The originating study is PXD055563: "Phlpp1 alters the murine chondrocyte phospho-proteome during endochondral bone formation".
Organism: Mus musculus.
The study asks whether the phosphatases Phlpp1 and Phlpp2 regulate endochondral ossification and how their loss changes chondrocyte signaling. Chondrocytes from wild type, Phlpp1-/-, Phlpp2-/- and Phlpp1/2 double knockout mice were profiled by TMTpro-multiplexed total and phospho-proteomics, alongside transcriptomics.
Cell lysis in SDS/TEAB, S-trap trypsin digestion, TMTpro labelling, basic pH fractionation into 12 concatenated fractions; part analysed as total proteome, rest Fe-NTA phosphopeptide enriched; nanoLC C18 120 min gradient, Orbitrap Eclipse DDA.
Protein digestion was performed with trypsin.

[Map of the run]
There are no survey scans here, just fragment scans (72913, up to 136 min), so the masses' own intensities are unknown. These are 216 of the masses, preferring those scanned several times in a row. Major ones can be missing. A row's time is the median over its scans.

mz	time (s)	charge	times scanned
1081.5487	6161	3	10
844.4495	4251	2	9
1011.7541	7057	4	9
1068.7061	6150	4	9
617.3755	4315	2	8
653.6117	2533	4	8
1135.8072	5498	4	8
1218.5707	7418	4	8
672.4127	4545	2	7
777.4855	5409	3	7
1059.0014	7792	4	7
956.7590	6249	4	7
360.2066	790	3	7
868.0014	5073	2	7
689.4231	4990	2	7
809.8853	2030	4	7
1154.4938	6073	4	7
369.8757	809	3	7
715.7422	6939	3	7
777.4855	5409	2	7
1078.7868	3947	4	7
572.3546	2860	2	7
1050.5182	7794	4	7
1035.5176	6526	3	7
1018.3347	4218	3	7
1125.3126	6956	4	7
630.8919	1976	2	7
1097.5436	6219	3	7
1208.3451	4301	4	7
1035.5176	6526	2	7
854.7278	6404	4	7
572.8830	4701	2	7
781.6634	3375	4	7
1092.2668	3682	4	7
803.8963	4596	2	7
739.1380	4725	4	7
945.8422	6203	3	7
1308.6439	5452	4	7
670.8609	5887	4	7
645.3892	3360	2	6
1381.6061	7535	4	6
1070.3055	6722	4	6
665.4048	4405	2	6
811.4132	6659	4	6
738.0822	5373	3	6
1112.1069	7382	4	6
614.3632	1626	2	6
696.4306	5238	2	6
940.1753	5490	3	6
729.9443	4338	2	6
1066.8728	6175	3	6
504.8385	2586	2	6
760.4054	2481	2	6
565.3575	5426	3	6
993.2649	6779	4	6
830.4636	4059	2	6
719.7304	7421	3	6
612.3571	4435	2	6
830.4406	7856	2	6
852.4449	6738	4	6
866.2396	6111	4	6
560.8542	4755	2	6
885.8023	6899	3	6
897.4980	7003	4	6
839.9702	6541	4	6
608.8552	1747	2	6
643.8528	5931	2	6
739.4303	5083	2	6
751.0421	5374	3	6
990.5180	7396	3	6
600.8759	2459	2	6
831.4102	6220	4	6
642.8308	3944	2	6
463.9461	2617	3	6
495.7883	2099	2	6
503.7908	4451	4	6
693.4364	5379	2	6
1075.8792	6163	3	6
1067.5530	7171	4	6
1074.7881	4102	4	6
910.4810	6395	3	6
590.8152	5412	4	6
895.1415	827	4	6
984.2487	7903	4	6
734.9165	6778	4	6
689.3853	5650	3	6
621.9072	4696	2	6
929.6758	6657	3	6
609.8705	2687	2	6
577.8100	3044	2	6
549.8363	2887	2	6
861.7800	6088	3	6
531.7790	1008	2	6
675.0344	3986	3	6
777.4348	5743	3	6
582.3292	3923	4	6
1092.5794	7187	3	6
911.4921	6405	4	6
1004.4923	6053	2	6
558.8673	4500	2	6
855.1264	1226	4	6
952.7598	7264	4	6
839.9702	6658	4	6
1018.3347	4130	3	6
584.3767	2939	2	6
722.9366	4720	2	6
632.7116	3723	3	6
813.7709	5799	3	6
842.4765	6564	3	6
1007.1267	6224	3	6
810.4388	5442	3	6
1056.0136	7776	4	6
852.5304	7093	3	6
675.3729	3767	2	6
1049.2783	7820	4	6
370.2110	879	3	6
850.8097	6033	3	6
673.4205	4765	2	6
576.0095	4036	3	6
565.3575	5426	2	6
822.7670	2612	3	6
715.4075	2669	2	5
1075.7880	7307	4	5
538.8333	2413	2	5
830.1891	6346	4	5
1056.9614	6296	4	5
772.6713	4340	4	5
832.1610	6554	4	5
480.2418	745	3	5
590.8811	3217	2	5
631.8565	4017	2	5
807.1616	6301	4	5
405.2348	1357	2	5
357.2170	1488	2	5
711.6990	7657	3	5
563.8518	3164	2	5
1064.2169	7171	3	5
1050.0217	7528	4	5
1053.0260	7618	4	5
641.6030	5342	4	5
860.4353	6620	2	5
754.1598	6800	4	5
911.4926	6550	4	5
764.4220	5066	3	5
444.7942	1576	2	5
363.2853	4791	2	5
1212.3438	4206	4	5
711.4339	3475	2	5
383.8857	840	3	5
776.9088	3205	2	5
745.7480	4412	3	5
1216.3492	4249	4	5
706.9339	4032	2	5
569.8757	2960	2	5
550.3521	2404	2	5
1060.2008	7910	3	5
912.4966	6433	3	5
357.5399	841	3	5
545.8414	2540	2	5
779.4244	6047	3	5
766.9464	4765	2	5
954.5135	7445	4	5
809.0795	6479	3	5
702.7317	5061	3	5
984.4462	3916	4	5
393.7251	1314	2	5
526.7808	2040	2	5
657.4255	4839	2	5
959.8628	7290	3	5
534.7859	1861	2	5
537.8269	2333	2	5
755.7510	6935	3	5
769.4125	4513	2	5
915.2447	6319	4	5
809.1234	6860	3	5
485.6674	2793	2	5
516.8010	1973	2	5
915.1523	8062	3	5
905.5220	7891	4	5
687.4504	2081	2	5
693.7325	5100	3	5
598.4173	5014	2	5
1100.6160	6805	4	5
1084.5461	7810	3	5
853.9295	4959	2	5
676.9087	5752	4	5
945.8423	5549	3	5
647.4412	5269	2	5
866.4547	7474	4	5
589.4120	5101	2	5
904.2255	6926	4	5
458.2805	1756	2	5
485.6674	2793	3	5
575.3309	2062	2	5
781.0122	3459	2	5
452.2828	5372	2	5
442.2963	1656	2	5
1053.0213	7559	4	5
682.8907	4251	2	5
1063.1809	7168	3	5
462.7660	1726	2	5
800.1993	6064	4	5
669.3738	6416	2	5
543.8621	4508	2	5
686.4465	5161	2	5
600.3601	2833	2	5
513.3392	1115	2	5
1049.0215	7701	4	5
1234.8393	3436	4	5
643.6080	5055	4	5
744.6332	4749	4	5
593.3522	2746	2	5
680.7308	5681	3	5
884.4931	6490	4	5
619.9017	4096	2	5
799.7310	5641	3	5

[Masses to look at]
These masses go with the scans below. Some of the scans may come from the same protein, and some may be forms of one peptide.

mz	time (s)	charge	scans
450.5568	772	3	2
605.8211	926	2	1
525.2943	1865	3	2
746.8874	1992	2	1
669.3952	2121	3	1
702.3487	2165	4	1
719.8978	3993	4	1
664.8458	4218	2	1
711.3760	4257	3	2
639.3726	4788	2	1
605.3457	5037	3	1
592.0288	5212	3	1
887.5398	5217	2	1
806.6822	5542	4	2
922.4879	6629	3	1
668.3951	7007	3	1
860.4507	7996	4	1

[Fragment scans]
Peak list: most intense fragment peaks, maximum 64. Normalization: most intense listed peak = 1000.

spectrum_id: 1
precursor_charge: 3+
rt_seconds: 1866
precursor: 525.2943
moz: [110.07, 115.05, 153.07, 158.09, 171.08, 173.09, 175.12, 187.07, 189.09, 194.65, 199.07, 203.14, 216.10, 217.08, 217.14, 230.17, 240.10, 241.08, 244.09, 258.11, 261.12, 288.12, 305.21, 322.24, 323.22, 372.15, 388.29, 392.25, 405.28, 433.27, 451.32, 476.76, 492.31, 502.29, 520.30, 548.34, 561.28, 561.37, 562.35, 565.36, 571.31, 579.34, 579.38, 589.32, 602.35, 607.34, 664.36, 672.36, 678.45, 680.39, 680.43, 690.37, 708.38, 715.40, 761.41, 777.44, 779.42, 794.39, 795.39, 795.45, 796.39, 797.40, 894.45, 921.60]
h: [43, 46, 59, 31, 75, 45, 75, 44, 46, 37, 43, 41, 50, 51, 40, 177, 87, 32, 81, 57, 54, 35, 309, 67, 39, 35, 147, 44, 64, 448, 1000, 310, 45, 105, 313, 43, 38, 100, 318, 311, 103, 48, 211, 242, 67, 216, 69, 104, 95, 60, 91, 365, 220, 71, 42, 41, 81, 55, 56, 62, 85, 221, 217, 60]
Matched peaks: 451.32 is y1 +K(tmtpro); 579.38 is y2 +Q; 680.43 is y3 +T; 795.45 is y4 +D; 433.27 is b1 +(tmtpro)-Q; 520.30 is b2 +S; 607.34 is b3 +S; 708.38 is b4 +T; 779.42 is b5 +A; 894.45 is b6 +D; 561.37 is y2-18; 562.35 is y2-17; 777.44 is y4-18; 502.29 is b2-18; 589.32 is b3-18; 690.37 is b4-18; 761.41 is b5-18; 405.28 is a1; 492.31 is a2; 579.34 is a3; 680.39 is a4; 171.08 is int ST-18; 173.09 is int TA; 187.07 is int AD; 189.09 is int ST; 199.07 is int DT-18; 217.08 is int DT; 288.12 is int TAD; 305.21 is intact tag
Top hit: (tmtpro)-QSSTADTQK(tmtpro)
Reliability: 0.99

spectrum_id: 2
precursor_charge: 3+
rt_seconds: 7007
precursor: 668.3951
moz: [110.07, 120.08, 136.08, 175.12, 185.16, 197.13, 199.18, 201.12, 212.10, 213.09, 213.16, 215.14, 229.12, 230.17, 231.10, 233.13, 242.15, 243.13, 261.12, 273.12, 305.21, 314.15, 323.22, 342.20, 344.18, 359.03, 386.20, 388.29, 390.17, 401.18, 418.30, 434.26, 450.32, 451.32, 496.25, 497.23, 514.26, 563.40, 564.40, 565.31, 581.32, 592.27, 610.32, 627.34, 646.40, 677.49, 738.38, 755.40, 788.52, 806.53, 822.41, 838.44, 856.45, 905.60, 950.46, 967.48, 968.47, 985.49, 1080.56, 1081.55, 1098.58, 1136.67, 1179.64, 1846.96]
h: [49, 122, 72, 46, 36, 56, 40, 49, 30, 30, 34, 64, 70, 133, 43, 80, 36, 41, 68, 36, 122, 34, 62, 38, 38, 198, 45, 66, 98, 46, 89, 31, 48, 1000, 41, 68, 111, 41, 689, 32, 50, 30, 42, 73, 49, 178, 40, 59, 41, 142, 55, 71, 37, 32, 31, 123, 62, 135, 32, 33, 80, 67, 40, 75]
Matched peaks: 451.32 is y1 +K(tmtpro); 564.40 is y2 +L; 677.49 is y3 +I; 806.53 is y4 +E; 905.60 is y5 +V; 201.12 is b2 +IS; 386.20 is b4 +NA; 514.26 is b5 +Q; 627.34 is b6 +L; 755.40 is b7 +Q; 856.45 is b8 +T; 985.49 is b9 +E; 1098.58 is b10 +L; 788.52 is y4-18; 496.25 is b5-18; 497.23 is b5-17; 610.32 is b6-17; 738.38 is b7-17; 838.44 is b8-18; 967.48 is b9-18; 968.47 is b9-17; 1080.56 is b10-18; 1081.55 is b10-17; 1179.64 is b11-18; 185.16 is int LV-28; 213.09 is int TE-18; 213.16 is int LV; 215.14 is int EL-28; 229.12 is int VE; 231.10 is int TE; 242.15 is int QL; 243.13 is int EL; 273.12 is int SNA; 314.15 is int NAQ; 342.20 is int ELV; 344.18 is int TEL; 401.18 is int SNAQ; 305.21 is intact tag
Top hit: ISNAQLQTELVEILK(tmtpro)
Reliability: 0.99

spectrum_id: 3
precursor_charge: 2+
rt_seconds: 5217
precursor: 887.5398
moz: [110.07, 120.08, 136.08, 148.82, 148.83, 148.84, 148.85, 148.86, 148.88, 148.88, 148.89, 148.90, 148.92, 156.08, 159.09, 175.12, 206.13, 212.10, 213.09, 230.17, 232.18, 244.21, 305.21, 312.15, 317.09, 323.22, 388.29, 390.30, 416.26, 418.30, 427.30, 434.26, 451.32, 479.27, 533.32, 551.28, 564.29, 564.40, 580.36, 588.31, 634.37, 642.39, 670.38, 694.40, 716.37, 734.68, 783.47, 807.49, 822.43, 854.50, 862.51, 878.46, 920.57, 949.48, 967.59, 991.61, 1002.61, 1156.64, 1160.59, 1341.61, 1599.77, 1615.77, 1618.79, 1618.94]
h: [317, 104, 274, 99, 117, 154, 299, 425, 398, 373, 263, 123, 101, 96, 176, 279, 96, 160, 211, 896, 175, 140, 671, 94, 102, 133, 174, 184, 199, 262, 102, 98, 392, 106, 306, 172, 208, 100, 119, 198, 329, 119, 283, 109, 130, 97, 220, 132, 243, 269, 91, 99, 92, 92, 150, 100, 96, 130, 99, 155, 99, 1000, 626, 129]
Matched peaks: 451.32 is y1 +K(tmtpro); 580.36 is y2 +E; 694.40 is y3 +N; 807.49 is y4 +L; 920.57 is y5 +L; 991.61 is y6 +A; 418.30 is b1 +(tmtpro)-I; 533.32 is b2 +D; 670.38 is b3 +H; 783.47 is b4 +L; 854.50 is b5 +A; 967.59 is b6 +L; 390.30 is a1; 642.39 is a3; 110.07 is immonium H; 305.21 is intact tag
Top hit: (tmtpro)-IDHLALLNEK(tmtpro)
Reliability: 0.99

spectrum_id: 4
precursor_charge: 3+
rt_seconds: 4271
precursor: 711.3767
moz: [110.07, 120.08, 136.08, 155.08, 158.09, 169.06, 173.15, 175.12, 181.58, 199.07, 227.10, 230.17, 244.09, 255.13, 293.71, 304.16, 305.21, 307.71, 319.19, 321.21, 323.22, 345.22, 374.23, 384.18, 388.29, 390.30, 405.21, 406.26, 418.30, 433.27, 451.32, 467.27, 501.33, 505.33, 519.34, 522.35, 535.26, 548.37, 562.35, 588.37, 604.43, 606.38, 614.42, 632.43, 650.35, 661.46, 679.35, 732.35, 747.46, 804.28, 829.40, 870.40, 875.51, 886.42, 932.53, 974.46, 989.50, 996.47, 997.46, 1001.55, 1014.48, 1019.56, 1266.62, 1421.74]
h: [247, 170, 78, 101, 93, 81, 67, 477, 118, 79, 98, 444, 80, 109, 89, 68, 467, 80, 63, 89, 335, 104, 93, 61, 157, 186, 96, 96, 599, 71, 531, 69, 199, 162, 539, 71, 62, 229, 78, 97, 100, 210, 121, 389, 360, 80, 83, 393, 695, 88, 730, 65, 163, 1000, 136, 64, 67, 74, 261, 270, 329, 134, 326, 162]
Matched peaks: 175.12 is y1 +R; 304.16 is y2 +E; 405.21 is y3 +T; 732.35 is y6 +PTE; 829.40 is y7 +P; 886.42 is y8 +G; 1014.48 is y9 +Q; 418.30 is b1 +(tmtpro)-L; 519.34 is b2 +T; 632.43 is b3 +L; 747.46 is b4 +D; 875.51 is b5 +Q; 932.53 is b6 +G; 1019.56 is b7 +S; 158.09 is y1-17; 996.47 is y9-18; 997.46 is y9-17; 501.33 is b2-18; 614.42 is b3-18; 1001.55 is b7-18; 390.30 is a1; 604.43 is a3; 155.08 is int GP; 244.09 is int DQ; 305.21 is intact tag
Top hit: (tmtpro)-LTLDQGSVQGPPTETER
Reliability: 0.99

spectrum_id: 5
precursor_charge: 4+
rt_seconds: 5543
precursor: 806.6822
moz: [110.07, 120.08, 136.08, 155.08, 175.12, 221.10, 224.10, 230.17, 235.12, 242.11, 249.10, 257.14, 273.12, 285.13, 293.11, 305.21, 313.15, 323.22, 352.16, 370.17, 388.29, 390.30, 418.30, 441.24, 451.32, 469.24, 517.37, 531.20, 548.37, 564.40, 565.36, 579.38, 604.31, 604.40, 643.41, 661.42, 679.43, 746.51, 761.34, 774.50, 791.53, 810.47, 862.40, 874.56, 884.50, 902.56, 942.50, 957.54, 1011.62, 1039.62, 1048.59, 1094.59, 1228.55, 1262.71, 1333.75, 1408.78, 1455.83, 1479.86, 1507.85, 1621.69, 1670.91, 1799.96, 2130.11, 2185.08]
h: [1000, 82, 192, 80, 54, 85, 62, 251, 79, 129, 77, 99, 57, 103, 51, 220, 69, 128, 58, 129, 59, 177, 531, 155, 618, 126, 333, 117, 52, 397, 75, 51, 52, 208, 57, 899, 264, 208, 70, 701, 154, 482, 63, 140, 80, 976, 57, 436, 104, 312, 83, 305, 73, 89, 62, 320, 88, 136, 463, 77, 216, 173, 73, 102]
Matched peaks: 451.32 is y1 +K(tmtpro); 564.40 is y2 +I; 679.43 is y3 +D; 810.47 is y4 +M; 957.54 is y5 +F; 1094.59 is y6 +H; 2185.08 is y17; 418.30 is b1 +(tmtpro)-L; 517.37 is b2 +V; 604.40 is b3 +S; 661.42 is b4 +G; 774.50 is b5 +I; 902.56 is b6 +Q; 1039.62 is b7 +H; 1408.78 is b12; 1507.85 is b13 +V; 1670.91 is b14 +Y; 1799.96 is b15 +E; 2130.11 is b18 +TTQ; 643.41 is b4-18; 1262.71 is b10-18; 1333.75 is b11-18; 942.50 is b16-17^2+; 390.30 is a1; 746.51 is a5; 874.56 is a6; 1011.62 is a7; 1479.86 is a13; 155.08 is int PG; 224.10 is int PGS-18; 235.12 is int HP; 242.11 is int PGS; 257.14 is int HF-28; 285.13 is int HF; 293.11 is int YE; 313.15 is int PGSA; 370.17 is int PGSAG; 469.24 is int PGSAGV; 531.20 is int HFMD; 110.07 is immonium H; 120.08 is immonium F; 136.08 is immonium Y; 305.21 is intact tag
Top hit: (tmtpro)-LVSGIQHPGSAGVYETTQHFMDIK(tmtpro)
Reliability: 0.99

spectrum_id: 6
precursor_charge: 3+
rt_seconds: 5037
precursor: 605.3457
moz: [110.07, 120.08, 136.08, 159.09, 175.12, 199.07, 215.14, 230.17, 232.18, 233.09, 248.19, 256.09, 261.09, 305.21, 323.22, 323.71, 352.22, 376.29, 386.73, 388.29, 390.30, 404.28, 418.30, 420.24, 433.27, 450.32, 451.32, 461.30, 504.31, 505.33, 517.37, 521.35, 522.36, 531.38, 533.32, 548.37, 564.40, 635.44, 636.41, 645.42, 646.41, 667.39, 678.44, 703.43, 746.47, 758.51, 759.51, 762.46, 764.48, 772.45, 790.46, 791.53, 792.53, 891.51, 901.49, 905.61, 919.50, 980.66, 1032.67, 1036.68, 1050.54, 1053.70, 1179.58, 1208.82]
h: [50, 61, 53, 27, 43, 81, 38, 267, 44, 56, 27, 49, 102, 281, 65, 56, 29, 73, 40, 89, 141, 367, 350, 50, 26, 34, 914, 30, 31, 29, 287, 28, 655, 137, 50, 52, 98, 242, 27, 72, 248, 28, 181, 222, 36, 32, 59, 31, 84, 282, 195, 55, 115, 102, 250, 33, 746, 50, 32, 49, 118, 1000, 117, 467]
Matched peaks: 451.32 is y1 +K(tmtpro); 522.36 is y2 +A; 635.44 is y3 +L; 764.48 is y4 +E; 404.28 is b1 +(tmtpro)-V; 517.37 is b2 +I; 646.41 is b3 +E; 703.43 is b4 +G; 790.46 is b5 +S; 919.50 is b6 +E; 1050.54 is b7 +M; 1179.58 is b8 +E; 505.33 is y2-17; 746.47 is y4-18; 772.45 is b5-18; 901.49 is b6-18; 376.29 is a1; 762.46 is a5; 891.51 is a6; 233.09 is int EM-28; 261.09 is int EM; 305.21 is intact tag
Top hit: (tmtpro)-VIEGSEMELAK(tmtpro)
Reliability: 0.99

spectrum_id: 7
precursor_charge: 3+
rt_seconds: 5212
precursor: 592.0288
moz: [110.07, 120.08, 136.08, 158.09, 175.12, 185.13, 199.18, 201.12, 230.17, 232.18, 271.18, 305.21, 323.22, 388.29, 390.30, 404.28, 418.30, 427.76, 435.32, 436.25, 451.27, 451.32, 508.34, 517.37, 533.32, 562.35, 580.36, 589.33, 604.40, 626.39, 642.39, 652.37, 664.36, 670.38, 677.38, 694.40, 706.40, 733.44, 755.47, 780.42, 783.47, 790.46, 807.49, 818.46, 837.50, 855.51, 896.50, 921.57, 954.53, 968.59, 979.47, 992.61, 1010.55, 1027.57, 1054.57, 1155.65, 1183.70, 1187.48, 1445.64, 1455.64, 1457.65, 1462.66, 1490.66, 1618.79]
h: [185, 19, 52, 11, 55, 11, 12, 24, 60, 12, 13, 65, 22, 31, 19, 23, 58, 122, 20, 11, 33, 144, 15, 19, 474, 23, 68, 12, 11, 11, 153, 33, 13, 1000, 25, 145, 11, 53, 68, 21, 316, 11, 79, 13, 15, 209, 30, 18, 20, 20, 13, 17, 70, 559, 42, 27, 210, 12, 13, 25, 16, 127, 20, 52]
The same neutral mass as scan 3, at another charge and at about the same time. Shared peaks include scan 3's b1, b2, b3, b4, y1, y2, y3 and y4.
Matched peaks: 451.32 is y1 +K(tmtpro); 580.36 is y2 +E; 694.40 is y3 +N; 807.49 is y4 +L; 418.30 is b1 +(tmtpro)-I; 533.32 is b2 +D; 670.38 is b3 +H; 783.47 is b4 +L; 427.76 is b5^2+ +A; 562.35 is y2-18; 677.38 is y3-17; 790.46 is y4-17; 652.37 is b3-18; 390.30 is a1; 642.39 is a3; 755.47 is a4; 185.13 is int LA; 110.07 is immonium H; 305.21 is intact tag
Top hit: (tmtpro)-IDHLALLNEK(tmtpro)
Reliability: 0.99

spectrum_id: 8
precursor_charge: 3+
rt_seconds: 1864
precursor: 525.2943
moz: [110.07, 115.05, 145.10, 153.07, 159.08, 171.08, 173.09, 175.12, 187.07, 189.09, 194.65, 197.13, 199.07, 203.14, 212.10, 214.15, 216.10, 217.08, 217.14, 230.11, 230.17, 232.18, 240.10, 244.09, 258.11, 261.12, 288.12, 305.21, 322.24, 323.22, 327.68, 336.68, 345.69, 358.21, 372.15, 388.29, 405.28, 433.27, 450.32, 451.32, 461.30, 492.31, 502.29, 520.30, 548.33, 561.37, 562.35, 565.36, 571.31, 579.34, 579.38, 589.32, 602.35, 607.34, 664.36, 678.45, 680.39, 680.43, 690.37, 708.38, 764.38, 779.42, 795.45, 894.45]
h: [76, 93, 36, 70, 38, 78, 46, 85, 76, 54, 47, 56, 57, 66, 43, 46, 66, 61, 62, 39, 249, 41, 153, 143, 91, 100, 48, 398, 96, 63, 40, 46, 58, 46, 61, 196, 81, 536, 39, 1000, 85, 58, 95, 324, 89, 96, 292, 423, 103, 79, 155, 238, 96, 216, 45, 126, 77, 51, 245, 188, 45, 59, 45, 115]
Same precursor as scan 1 and at about the same time. Recurring here: that scan's b3, b4, b5, b6, y1, y2, y3 and y4.
Matched peaks: 451.32 is y1 +K(tmtpro); 579.38 is y2 +Q; 680.43 is y3 +T; 795.45 is y4 +D; 433.27 is b1 +(tmtpro)-Q; 520.30 is b2 +S; 607.34 is b3 +S; 708.38 is b4 +T; 779.42 is b5 +A; 894.45 is b6 +D; 561.37 is y2-18; 562.35 is y2-17; 502.29 is b2-18; 589.32 is b3-18; 690.37 is b4-18; 405.28 is a1; 492.31 is a2; 579.34 is a3; 680.39 is a4; 145.10 is int TA-28; 159.08 is int AD-28; 171.08 is int ST-18; 173.09 is int TA; 187.07 is int AD; 189.09 is int ST; 199.07 is int DT-18; 212.10 is int TQ-18; 217.08 is int DT; 230.11 is int TQ; 288.12 is int TAD; 305.21 is intact tag
Top hit: (tmtpro)-QSSTADTQK(tmtpro)
Reliability: 0.99

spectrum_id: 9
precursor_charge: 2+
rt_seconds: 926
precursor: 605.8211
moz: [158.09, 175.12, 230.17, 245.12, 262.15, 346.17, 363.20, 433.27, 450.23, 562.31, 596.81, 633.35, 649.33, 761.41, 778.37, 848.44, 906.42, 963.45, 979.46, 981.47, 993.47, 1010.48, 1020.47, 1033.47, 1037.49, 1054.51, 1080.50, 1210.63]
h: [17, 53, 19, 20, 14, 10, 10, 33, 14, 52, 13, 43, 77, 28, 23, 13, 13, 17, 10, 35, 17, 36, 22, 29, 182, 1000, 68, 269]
Matched peaks: 175.12 is y1 +R; 262.15 is y2 +S; 363.20 is y3 +T; 450.23 is y4 +S; 649.33 is y6 +AQ; 778.37 is y7 +E; 433.27 is b1 +(tmtpro)-Q; 562.31 is b2 +E; 633.35 is b3 +A; 761.41 is b4 +Q; 848.44 is b5 +S; 158.09 is y1-17; 245.12 is y2-17; 346.17 is y3-17; 596.81 is prec-18^2+; 1210.63 is prec
Top hit: (tmtpro)-QEAQSTSR
Reliability: 0.99

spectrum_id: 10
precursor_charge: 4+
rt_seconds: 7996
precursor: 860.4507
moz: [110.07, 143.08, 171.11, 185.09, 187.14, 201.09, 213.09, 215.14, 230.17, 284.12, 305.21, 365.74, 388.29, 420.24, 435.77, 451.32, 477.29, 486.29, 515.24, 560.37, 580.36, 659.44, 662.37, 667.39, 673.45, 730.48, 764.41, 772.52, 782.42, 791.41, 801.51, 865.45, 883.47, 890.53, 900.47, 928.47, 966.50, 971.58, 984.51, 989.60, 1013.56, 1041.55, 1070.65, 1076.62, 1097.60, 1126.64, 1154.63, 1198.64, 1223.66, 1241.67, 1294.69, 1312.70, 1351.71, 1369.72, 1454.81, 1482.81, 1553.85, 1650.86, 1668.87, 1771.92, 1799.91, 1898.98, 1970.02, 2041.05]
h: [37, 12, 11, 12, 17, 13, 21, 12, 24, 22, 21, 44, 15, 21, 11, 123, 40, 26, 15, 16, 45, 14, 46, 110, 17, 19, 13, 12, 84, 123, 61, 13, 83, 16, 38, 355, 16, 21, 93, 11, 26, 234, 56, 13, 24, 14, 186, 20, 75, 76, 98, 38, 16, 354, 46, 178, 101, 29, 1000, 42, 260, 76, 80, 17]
Matched peaks: 451.32 is y1 +K(tmtpro); 580.36 is y2 +E; 667.39 is y3 +S; 782.42 is y4 +D; 883.47 is y5 +T; 984.51 is y6 +T; 1097.60 is y7 +I; 1198.64 is y8 +T; 420.24 is b1 +(tmtpro)-D; 662.37 is b3 +LE; 791.41 is b4 +E; 928.47 is b5 +H; 1041.55 is b6 +I; 1154.63 is b7 +I; 1241.67 is b8 +S; 1312.70 is b9 +A; 1369.72 is b10 +G; 1482.81 is b11 +L; 1553.85 is b12 +A; 1668.87 is b13 +D; 1799.91 is b14 +M; 1898.98 is b15 +V; 1970.02 is b16 +A; 2041.05 is b17 +A; 764.41 is y4-18; 865.45 is y5-18; 966.50 is y6-18; 1223.66 is b8-18; 1294.69 is b9-18; 1351.71 is b10-18; 1650.86 is b13-18; 900.47 is a5; 1013.56 is a6; 1126.64 is a7; 1454.81 is a11; 1771.92 is a14; 143.08 is int AA; 171.11 is int GL; 187.14 is int TI-28; 201.09 is int AE; 215.14 is int TI; 110.07 is immonium H; 305.21 is intact tag
Top hit: (tmtpro)-DLEEHIISAGLADMVAAAETITTDSEK(tmtpro)
Reliability: 0.99

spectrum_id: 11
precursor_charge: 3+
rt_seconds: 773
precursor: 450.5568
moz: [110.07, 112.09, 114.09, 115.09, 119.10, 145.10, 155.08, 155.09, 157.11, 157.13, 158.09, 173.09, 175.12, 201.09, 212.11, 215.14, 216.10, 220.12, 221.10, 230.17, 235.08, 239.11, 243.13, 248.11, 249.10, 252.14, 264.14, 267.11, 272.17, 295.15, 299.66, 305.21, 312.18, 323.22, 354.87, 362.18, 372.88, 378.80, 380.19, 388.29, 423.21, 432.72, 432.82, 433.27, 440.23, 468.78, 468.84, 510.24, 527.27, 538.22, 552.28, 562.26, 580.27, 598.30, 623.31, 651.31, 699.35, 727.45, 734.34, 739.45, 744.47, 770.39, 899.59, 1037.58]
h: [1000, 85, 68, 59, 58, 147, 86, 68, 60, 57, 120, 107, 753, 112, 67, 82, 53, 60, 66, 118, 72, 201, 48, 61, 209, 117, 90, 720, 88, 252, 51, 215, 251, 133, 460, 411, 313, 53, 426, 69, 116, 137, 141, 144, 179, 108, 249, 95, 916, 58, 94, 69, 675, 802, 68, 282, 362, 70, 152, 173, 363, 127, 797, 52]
Matched peaks: 175.12 is y1 +R; 312.18 is y2 +H; 440.23 is y3 +Q; 527.27 is y4 +S; 264.14 is y4^2+; 598.30 is y5 +A; 299.66 is y5^2+; 699.35 is y6 +T; 770.39 is y7 +A; 267.11 is b2 +HE; 380.19 is b3 +L; 580.27 is b5 +AE; 651.31 is b6 +A; 157.11 is y1-18; 158.09 is y1-17; 295.15 is y2-17; 423.21 is y3-17; 212.11 is y3-17^2+; 510.24 is y4-17; 249.10 is b2-18; 362.18 is b3-18; 562.26 is b5-18; 734.34 is b7-18; 239.11 is a2; 552.28 is a5; 623.31 is a6; 145.10 is int AT-28; 155.08 is int AT-18; 173.09 is int AT; 201.09 is int AE; 215.14 is int EL-28; 216.10 is int SQ; 243.13 is int EL; 110.07 is immonium H; 112.09 is immonium R-17
Top hit: HELAEATASQHR
Reliability: 0.99

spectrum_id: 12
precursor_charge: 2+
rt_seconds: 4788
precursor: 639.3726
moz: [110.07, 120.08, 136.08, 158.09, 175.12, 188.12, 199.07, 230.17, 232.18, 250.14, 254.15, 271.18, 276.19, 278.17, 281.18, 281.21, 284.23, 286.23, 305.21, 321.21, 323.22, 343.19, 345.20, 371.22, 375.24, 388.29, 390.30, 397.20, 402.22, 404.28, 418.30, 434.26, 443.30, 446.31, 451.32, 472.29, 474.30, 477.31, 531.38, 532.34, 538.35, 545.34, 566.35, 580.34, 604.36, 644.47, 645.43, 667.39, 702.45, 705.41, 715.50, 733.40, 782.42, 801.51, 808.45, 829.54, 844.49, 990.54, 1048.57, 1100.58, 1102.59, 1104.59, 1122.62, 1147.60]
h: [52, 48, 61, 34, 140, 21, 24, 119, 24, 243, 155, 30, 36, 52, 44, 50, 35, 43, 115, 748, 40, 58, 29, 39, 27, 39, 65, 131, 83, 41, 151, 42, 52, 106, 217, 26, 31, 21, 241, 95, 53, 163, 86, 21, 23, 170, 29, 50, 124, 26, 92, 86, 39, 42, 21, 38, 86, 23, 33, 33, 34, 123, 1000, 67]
Matched peaks: 175.12 is y1 +R; 545.34 is y5; 844.49 is y8 +LGE; 434.26 is b1 +(tmtpro)-E; 604.36 is b3 +LG; 733.40 is b4 +E; 990.54 is b7 +LGS; 158.09 is y1-17; 271.18 is y2-17; 705.41 is a4; 305.21 is intact tag
Top hit: (tmtpro)-ELGELGSLR
Reliability: 0.90
Apparently also in the isolation window: (tmtpro)-ILIANTGM(ox)DTDK(tmtpro), 3+, precursor 639.36. Ions: 451.32 is y1; 531.38 is b2; 566.35 is y2; 644.47 is b3; 667.39 is y3; 715.50 is b4; 782.42 is y4; 829.54 is b5

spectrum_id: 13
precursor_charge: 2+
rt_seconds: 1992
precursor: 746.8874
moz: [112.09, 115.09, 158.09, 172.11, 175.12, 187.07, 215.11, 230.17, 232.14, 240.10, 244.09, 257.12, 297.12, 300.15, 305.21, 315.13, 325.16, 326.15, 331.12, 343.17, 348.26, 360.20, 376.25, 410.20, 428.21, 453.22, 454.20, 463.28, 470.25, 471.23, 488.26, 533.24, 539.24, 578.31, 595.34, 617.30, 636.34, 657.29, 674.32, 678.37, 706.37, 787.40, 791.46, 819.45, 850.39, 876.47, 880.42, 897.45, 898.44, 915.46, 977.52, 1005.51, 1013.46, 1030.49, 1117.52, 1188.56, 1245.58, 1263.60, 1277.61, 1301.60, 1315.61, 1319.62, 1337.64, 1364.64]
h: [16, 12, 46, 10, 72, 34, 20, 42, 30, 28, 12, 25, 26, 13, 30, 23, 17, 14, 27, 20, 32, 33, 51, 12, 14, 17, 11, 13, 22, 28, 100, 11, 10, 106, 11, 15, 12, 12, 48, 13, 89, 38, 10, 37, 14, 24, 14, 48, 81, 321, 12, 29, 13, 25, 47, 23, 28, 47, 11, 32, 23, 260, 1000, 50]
Matched peaks: 175.12 is y1 +R; 232.14 is y2 +G; 360.20 is y3 +Q; 488.26 is y4 +Q; 617.30 is y5 +E; 674.32 is y6 +G; 787.40 is y7 +L; 915.46 is y8 +Q; 1030.49 is y9 +D; 1117.52 is y10 +S; 376.25 is b1 +(tmtpro)-A; 463.28 is b2 +S; 578.31 is b3 +D; 706.37 is b4 +Q; 819.45 is b5 +L; 876.47 is b6 +G; 1005.51 is b7 +E; 158.09 is y1-17; 215.11 is y2-17; 343.17 is y3-17; 470.25 is y4-18; 471.23 is y4-17; 657.29 is y6-17; 897.45 is y8-18; 898.44 is y8-17; 1013.46 is y9-17; 348.26 is a1; 678.37 is a4; 791.46 is a5; 977.52 is a7; 187.07 is int GE; 244.09 is int DQ; 257.12 is int QQ; 297.12 is int GEQ-18; 300.15 is int LGE; 315.13 is int GEQ; 331.12 is int SDQ; 428.21 is int QLGE; 112.09 is immonium R-17; 305.21 is intact tag
Top hit: (tmtpro)-ASDQLGEQQGR
Reliability: 0.99

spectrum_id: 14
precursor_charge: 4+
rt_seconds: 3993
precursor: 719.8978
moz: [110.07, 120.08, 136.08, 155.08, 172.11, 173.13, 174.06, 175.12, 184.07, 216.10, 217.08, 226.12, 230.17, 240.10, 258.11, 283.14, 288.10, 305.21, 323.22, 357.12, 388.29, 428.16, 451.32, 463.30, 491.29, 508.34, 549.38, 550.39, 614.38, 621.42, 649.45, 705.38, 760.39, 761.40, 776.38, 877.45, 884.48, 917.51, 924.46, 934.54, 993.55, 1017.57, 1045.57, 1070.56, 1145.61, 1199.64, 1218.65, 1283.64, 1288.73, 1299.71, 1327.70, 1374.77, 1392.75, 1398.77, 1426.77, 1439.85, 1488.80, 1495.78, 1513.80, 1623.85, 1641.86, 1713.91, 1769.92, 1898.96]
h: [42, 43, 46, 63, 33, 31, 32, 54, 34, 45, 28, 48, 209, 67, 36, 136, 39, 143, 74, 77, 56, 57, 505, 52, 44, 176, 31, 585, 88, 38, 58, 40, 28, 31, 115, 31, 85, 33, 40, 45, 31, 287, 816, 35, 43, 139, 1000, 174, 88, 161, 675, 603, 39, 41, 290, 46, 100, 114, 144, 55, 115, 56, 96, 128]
Matched peaks: 451.32 is y1 +K(tmtpro); 550.39 is y2 +V; 649.45 is y3 +V; 917.51 is b7; 1045.57 is b8 +Q; 1199.64 is b10 +PG; 1327.70 is b11 +Q; 1426.77 is b12 +V; 1513.80 is b13 +S; 1641.86 is b14 +Q; 1769.92 is b15 +Q; 1898.96 is b16 +E; 705.38 is b12-17^2+; 1495.78 is b13-18; 1623.85 is b14-18; 1017.57 is a8; 1299.71 is a11; 1398.77 is a12; 155.08 is int PG; 216.10 is int SQ; 217.08 is int DT; 226.12 is int QP; 240.10 is int QE-18; 258.11 is int QE; 283.14 is int GQP; 305.21 is intact tag
Top hit: (tmtpro)-RGAGTP(ox)GQPGQVSQQELDTVVK(tmtpro)
Reliability: 0.65

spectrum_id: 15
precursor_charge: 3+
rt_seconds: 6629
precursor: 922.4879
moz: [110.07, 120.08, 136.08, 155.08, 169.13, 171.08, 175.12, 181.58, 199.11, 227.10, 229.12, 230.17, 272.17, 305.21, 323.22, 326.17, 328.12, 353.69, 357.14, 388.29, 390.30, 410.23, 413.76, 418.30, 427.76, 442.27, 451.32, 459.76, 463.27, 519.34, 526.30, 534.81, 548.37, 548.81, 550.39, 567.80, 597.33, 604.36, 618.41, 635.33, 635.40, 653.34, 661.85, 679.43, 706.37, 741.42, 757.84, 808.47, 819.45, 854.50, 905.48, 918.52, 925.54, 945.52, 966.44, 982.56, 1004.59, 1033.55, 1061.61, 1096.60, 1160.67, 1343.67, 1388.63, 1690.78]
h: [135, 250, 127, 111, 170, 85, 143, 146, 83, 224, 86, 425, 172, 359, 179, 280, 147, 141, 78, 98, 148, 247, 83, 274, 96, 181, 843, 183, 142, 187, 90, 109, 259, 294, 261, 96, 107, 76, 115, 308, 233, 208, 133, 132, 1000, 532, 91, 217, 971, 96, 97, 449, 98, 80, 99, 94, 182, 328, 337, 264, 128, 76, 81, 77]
Matched peaks: 175.12 is y1 +R; 418.30 is b1 +(tmtpro)-I; 604.36 is b3 +GE; 854.50 is b5 +LH; 427.76 is b5^2+; 925.54 is b6 +A; 463.27 is b6^2+; 390.30 is a1; 110.07 is immonium H; 305.21 is intact tag
Top hit: (tmtpro)-IGELHAC(cam)IEASHQEQRQVQAR with an M+1 precursor
Reliability: 0.55

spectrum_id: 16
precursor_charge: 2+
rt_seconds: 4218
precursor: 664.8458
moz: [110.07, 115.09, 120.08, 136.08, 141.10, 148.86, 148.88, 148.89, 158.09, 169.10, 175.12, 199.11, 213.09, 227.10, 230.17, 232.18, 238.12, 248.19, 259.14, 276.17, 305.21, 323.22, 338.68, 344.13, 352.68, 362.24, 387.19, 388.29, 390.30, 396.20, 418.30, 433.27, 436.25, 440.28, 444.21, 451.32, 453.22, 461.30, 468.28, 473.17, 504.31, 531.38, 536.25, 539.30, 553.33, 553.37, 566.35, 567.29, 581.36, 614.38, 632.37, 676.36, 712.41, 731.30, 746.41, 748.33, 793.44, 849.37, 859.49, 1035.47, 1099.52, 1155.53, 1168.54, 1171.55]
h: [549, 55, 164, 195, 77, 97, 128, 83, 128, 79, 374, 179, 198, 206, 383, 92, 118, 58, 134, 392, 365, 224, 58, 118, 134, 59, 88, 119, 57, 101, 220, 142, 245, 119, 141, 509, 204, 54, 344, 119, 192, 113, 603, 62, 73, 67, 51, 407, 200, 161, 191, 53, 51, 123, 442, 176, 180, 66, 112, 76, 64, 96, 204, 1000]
Matched peaks: 175.12 is y1 +R; 276.17 is y2 +T; 536.25 is y4 +ME; 748.33 is y6 +PD; 468.28 is b1 +(tmtpro)-Y; 581.36 is b2 +I; 793.44 is b4 +PD; 158.09 is y1-17; 259.14 is y2-17; 731.30 is y6-17; 440.28 is a1; 553.37 is a2; 344.13 is int PDM; 473.17 is int PDME; 136.08 is immonium Y; 305.21 is intact tag
Top hit: (tmtpro)-YIPDMETR
Reliability: 0.98

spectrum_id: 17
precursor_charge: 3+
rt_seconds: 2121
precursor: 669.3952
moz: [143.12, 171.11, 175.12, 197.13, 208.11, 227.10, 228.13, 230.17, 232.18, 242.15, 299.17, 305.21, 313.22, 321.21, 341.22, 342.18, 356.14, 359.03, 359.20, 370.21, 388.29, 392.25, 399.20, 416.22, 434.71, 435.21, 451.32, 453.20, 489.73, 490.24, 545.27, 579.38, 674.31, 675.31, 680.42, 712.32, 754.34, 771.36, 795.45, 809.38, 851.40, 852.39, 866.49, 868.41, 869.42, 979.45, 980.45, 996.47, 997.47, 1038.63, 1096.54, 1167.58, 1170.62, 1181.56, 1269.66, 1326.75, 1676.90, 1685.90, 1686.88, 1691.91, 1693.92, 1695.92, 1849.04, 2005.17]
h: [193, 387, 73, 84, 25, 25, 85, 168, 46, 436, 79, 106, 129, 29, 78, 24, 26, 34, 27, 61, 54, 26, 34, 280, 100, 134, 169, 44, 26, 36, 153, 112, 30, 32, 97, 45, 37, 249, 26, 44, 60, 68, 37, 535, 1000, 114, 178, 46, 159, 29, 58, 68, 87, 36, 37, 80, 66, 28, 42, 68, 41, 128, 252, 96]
Against scan 1, the neutral mass is about 432.30 Da heavier. The peaks in common include that scan's y1, y3 and y4. Shifted by that mass: that scan's b6 to 1326.75 (b7 here).
Matched peaks: 451.32 is y1 +K(tmtpro); 680.42 is y3 +TQ; 795.45 is y4 +D; 866.49 is y5 +A; 1269.66 is y9; 1326.75 is b7; 305.21 is intact tag
Top hit: (tmtpro)-K(tmtpro)QSSTADTQK(tmtpro)
Reliability: 0.90

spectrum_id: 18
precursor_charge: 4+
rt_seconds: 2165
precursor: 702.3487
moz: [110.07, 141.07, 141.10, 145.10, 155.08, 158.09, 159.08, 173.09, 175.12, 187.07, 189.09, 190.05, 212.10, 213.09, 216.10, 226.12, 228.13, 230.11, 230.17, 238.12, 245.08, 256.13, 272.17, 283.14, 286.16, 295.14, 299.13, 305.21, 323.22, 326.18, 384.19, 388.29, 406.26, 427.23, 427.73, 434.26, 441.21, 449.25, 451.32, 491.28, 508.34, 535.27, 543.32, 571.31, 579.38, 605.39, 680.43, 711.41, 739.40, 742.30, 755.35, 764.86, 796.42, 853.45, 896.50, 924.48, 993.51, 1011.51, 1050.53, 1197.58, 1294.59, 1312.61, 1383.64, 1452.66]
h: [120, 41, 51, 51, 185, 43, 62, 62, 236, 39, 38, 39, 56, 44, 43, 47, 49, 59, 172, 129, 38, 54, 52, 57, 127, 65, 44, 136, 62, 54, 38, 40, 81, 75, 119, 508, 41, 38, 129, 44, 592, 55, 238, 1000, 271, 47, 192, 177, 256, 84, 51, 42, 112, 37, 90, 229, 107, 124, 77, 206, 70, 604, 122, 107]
Matched peaks: 451.32 is y1 +K(tmtpro); 508.34 is y2 +G; 579.38 is y3 +A; 680.43 is y4 +T; 896.50 is y6 +SE; 434.26 is b1 +(tmtpro)-E; 571.31 is b2 +H; 286.16 is b2^2+; 739.40 is b4 +PA; 796.42 is b5 +G; 853.45 is b6 +G; 427.23 is b6^2+; 924.48 is b7 +A; 1011.51 is b8 +S; 1197.58 is b10 +GE; 1312.61 is b11 +D; 1383.64 is b12 +A; 993.51 is b8-18; 1050.53 is b9-18; 1294.59 is b11-18; 1452.66 is b13-18; 755.35 is b14-18^2+; 406.26 is a1; 543.32 is a2; 711.41 is a4; 141.07 is int AS-18; 145.10 is int TA-28; 155.08 is int GP; 159.08 is int AS; 173.09 is int TA; 187.07 is int GE; 212.10 is int GPG; 216.10 is int QS; 226.12 is int PAG; 230.11 is int TQ; 238.12 is int PGT-18; 245.08 is int ED; 256.13 is int PGT; 283.14 is int PAGG; 299.13 is int SGPG; 384.19 is int PGTQ; 441.21 is int PAGGAS; 110.07 is immonium H; 305.21 is intact tag
Top hit: (tmtpro)-EHPAGGASGEDASGPGTQSETAGK(tmtpro)
Reliability: 0.99

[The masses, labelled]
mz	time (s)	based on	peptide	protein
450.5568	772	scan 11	HELAEATASQHR	Numa1
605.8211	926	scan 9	(tmtpro)-QEAQSTSR	Numa1
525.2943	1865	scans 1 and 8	(tmtpro)-QSSTADTQK(tmtpro)	Numa1
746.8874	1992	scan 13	(tmtpro)-ASDQLGEQQGR	Numa1
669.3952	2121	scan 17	(tmtpro)-K(tmtpro)QSSTADTQK(tmtpro)	Numa1
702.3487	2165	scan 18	(tmtpro)-EHPAGGASGEDASGPGTQSETAGK(tmtpro)	Numa1
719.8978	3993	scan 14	(tmtpro)-RGAGTP(ox)GQPGQVSQQELDTVVK(tmtpro) (uncertain)	Lman1, if the peptide is right
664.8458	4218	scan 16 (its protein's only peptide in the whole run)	(tmtpro)-YIPDMETR	Eif2ak3 (rests on one peptide)
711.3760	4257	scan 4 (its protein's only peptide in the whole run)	(tmtpro)-LTLDQGSVQGPPTETER	Tubgcp2 (rests on one peptide)
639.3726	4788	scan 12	(tmtpro)-ELGELGSLR	Numa1
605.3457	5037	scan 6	(tmtpro)-VIEGSEMELAK(tmtpro)	Numa1
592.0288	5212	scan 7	(tmtpro)-IDHLALLNEK(tmtpro)	Numa1
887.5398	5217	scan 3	(tmtpro)-IDHLALLNEK(tmtpro)	Numa1
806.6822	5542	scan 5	(tmtpro)-LVSGIQHPGSAGVYETTQHFMDIK(tmtpro)	Lman1
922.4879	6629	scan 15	(tmtpro)-IGELHAC(cam)IEASHQEQRQVQAR with an M+1 precursor (uncertain)	Numa1, if the peptide is right
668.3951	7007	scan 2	ISNAQLQTELVEILK(tmtpro)	Cul5
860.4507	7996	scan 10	(tmtpro)-DLEEHIISAGLADMVAAAETITTDSEK(tmtpro)	Cul5

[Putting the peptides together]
- Scans 1, 3, 6, 7, 8, 9, 11, 12, 13, 17 and 18: 9 peptides of Nuclear mitotic apparatus protein 1 (Numa1, E9Q7G0). These scans cover residues 87-97, 256-265, 781-792, 935-945, 1087-1110, 1401-1409, 1492-1499 and 2006-2015 of its 2094 residues. Scan 15 may belong here too.
- Scans 2 and 10: 2 peptides of Cullin-5 (Cul5, Q9D5V5). These scans cover residues 313-339 and 729-743 of its 780 residues.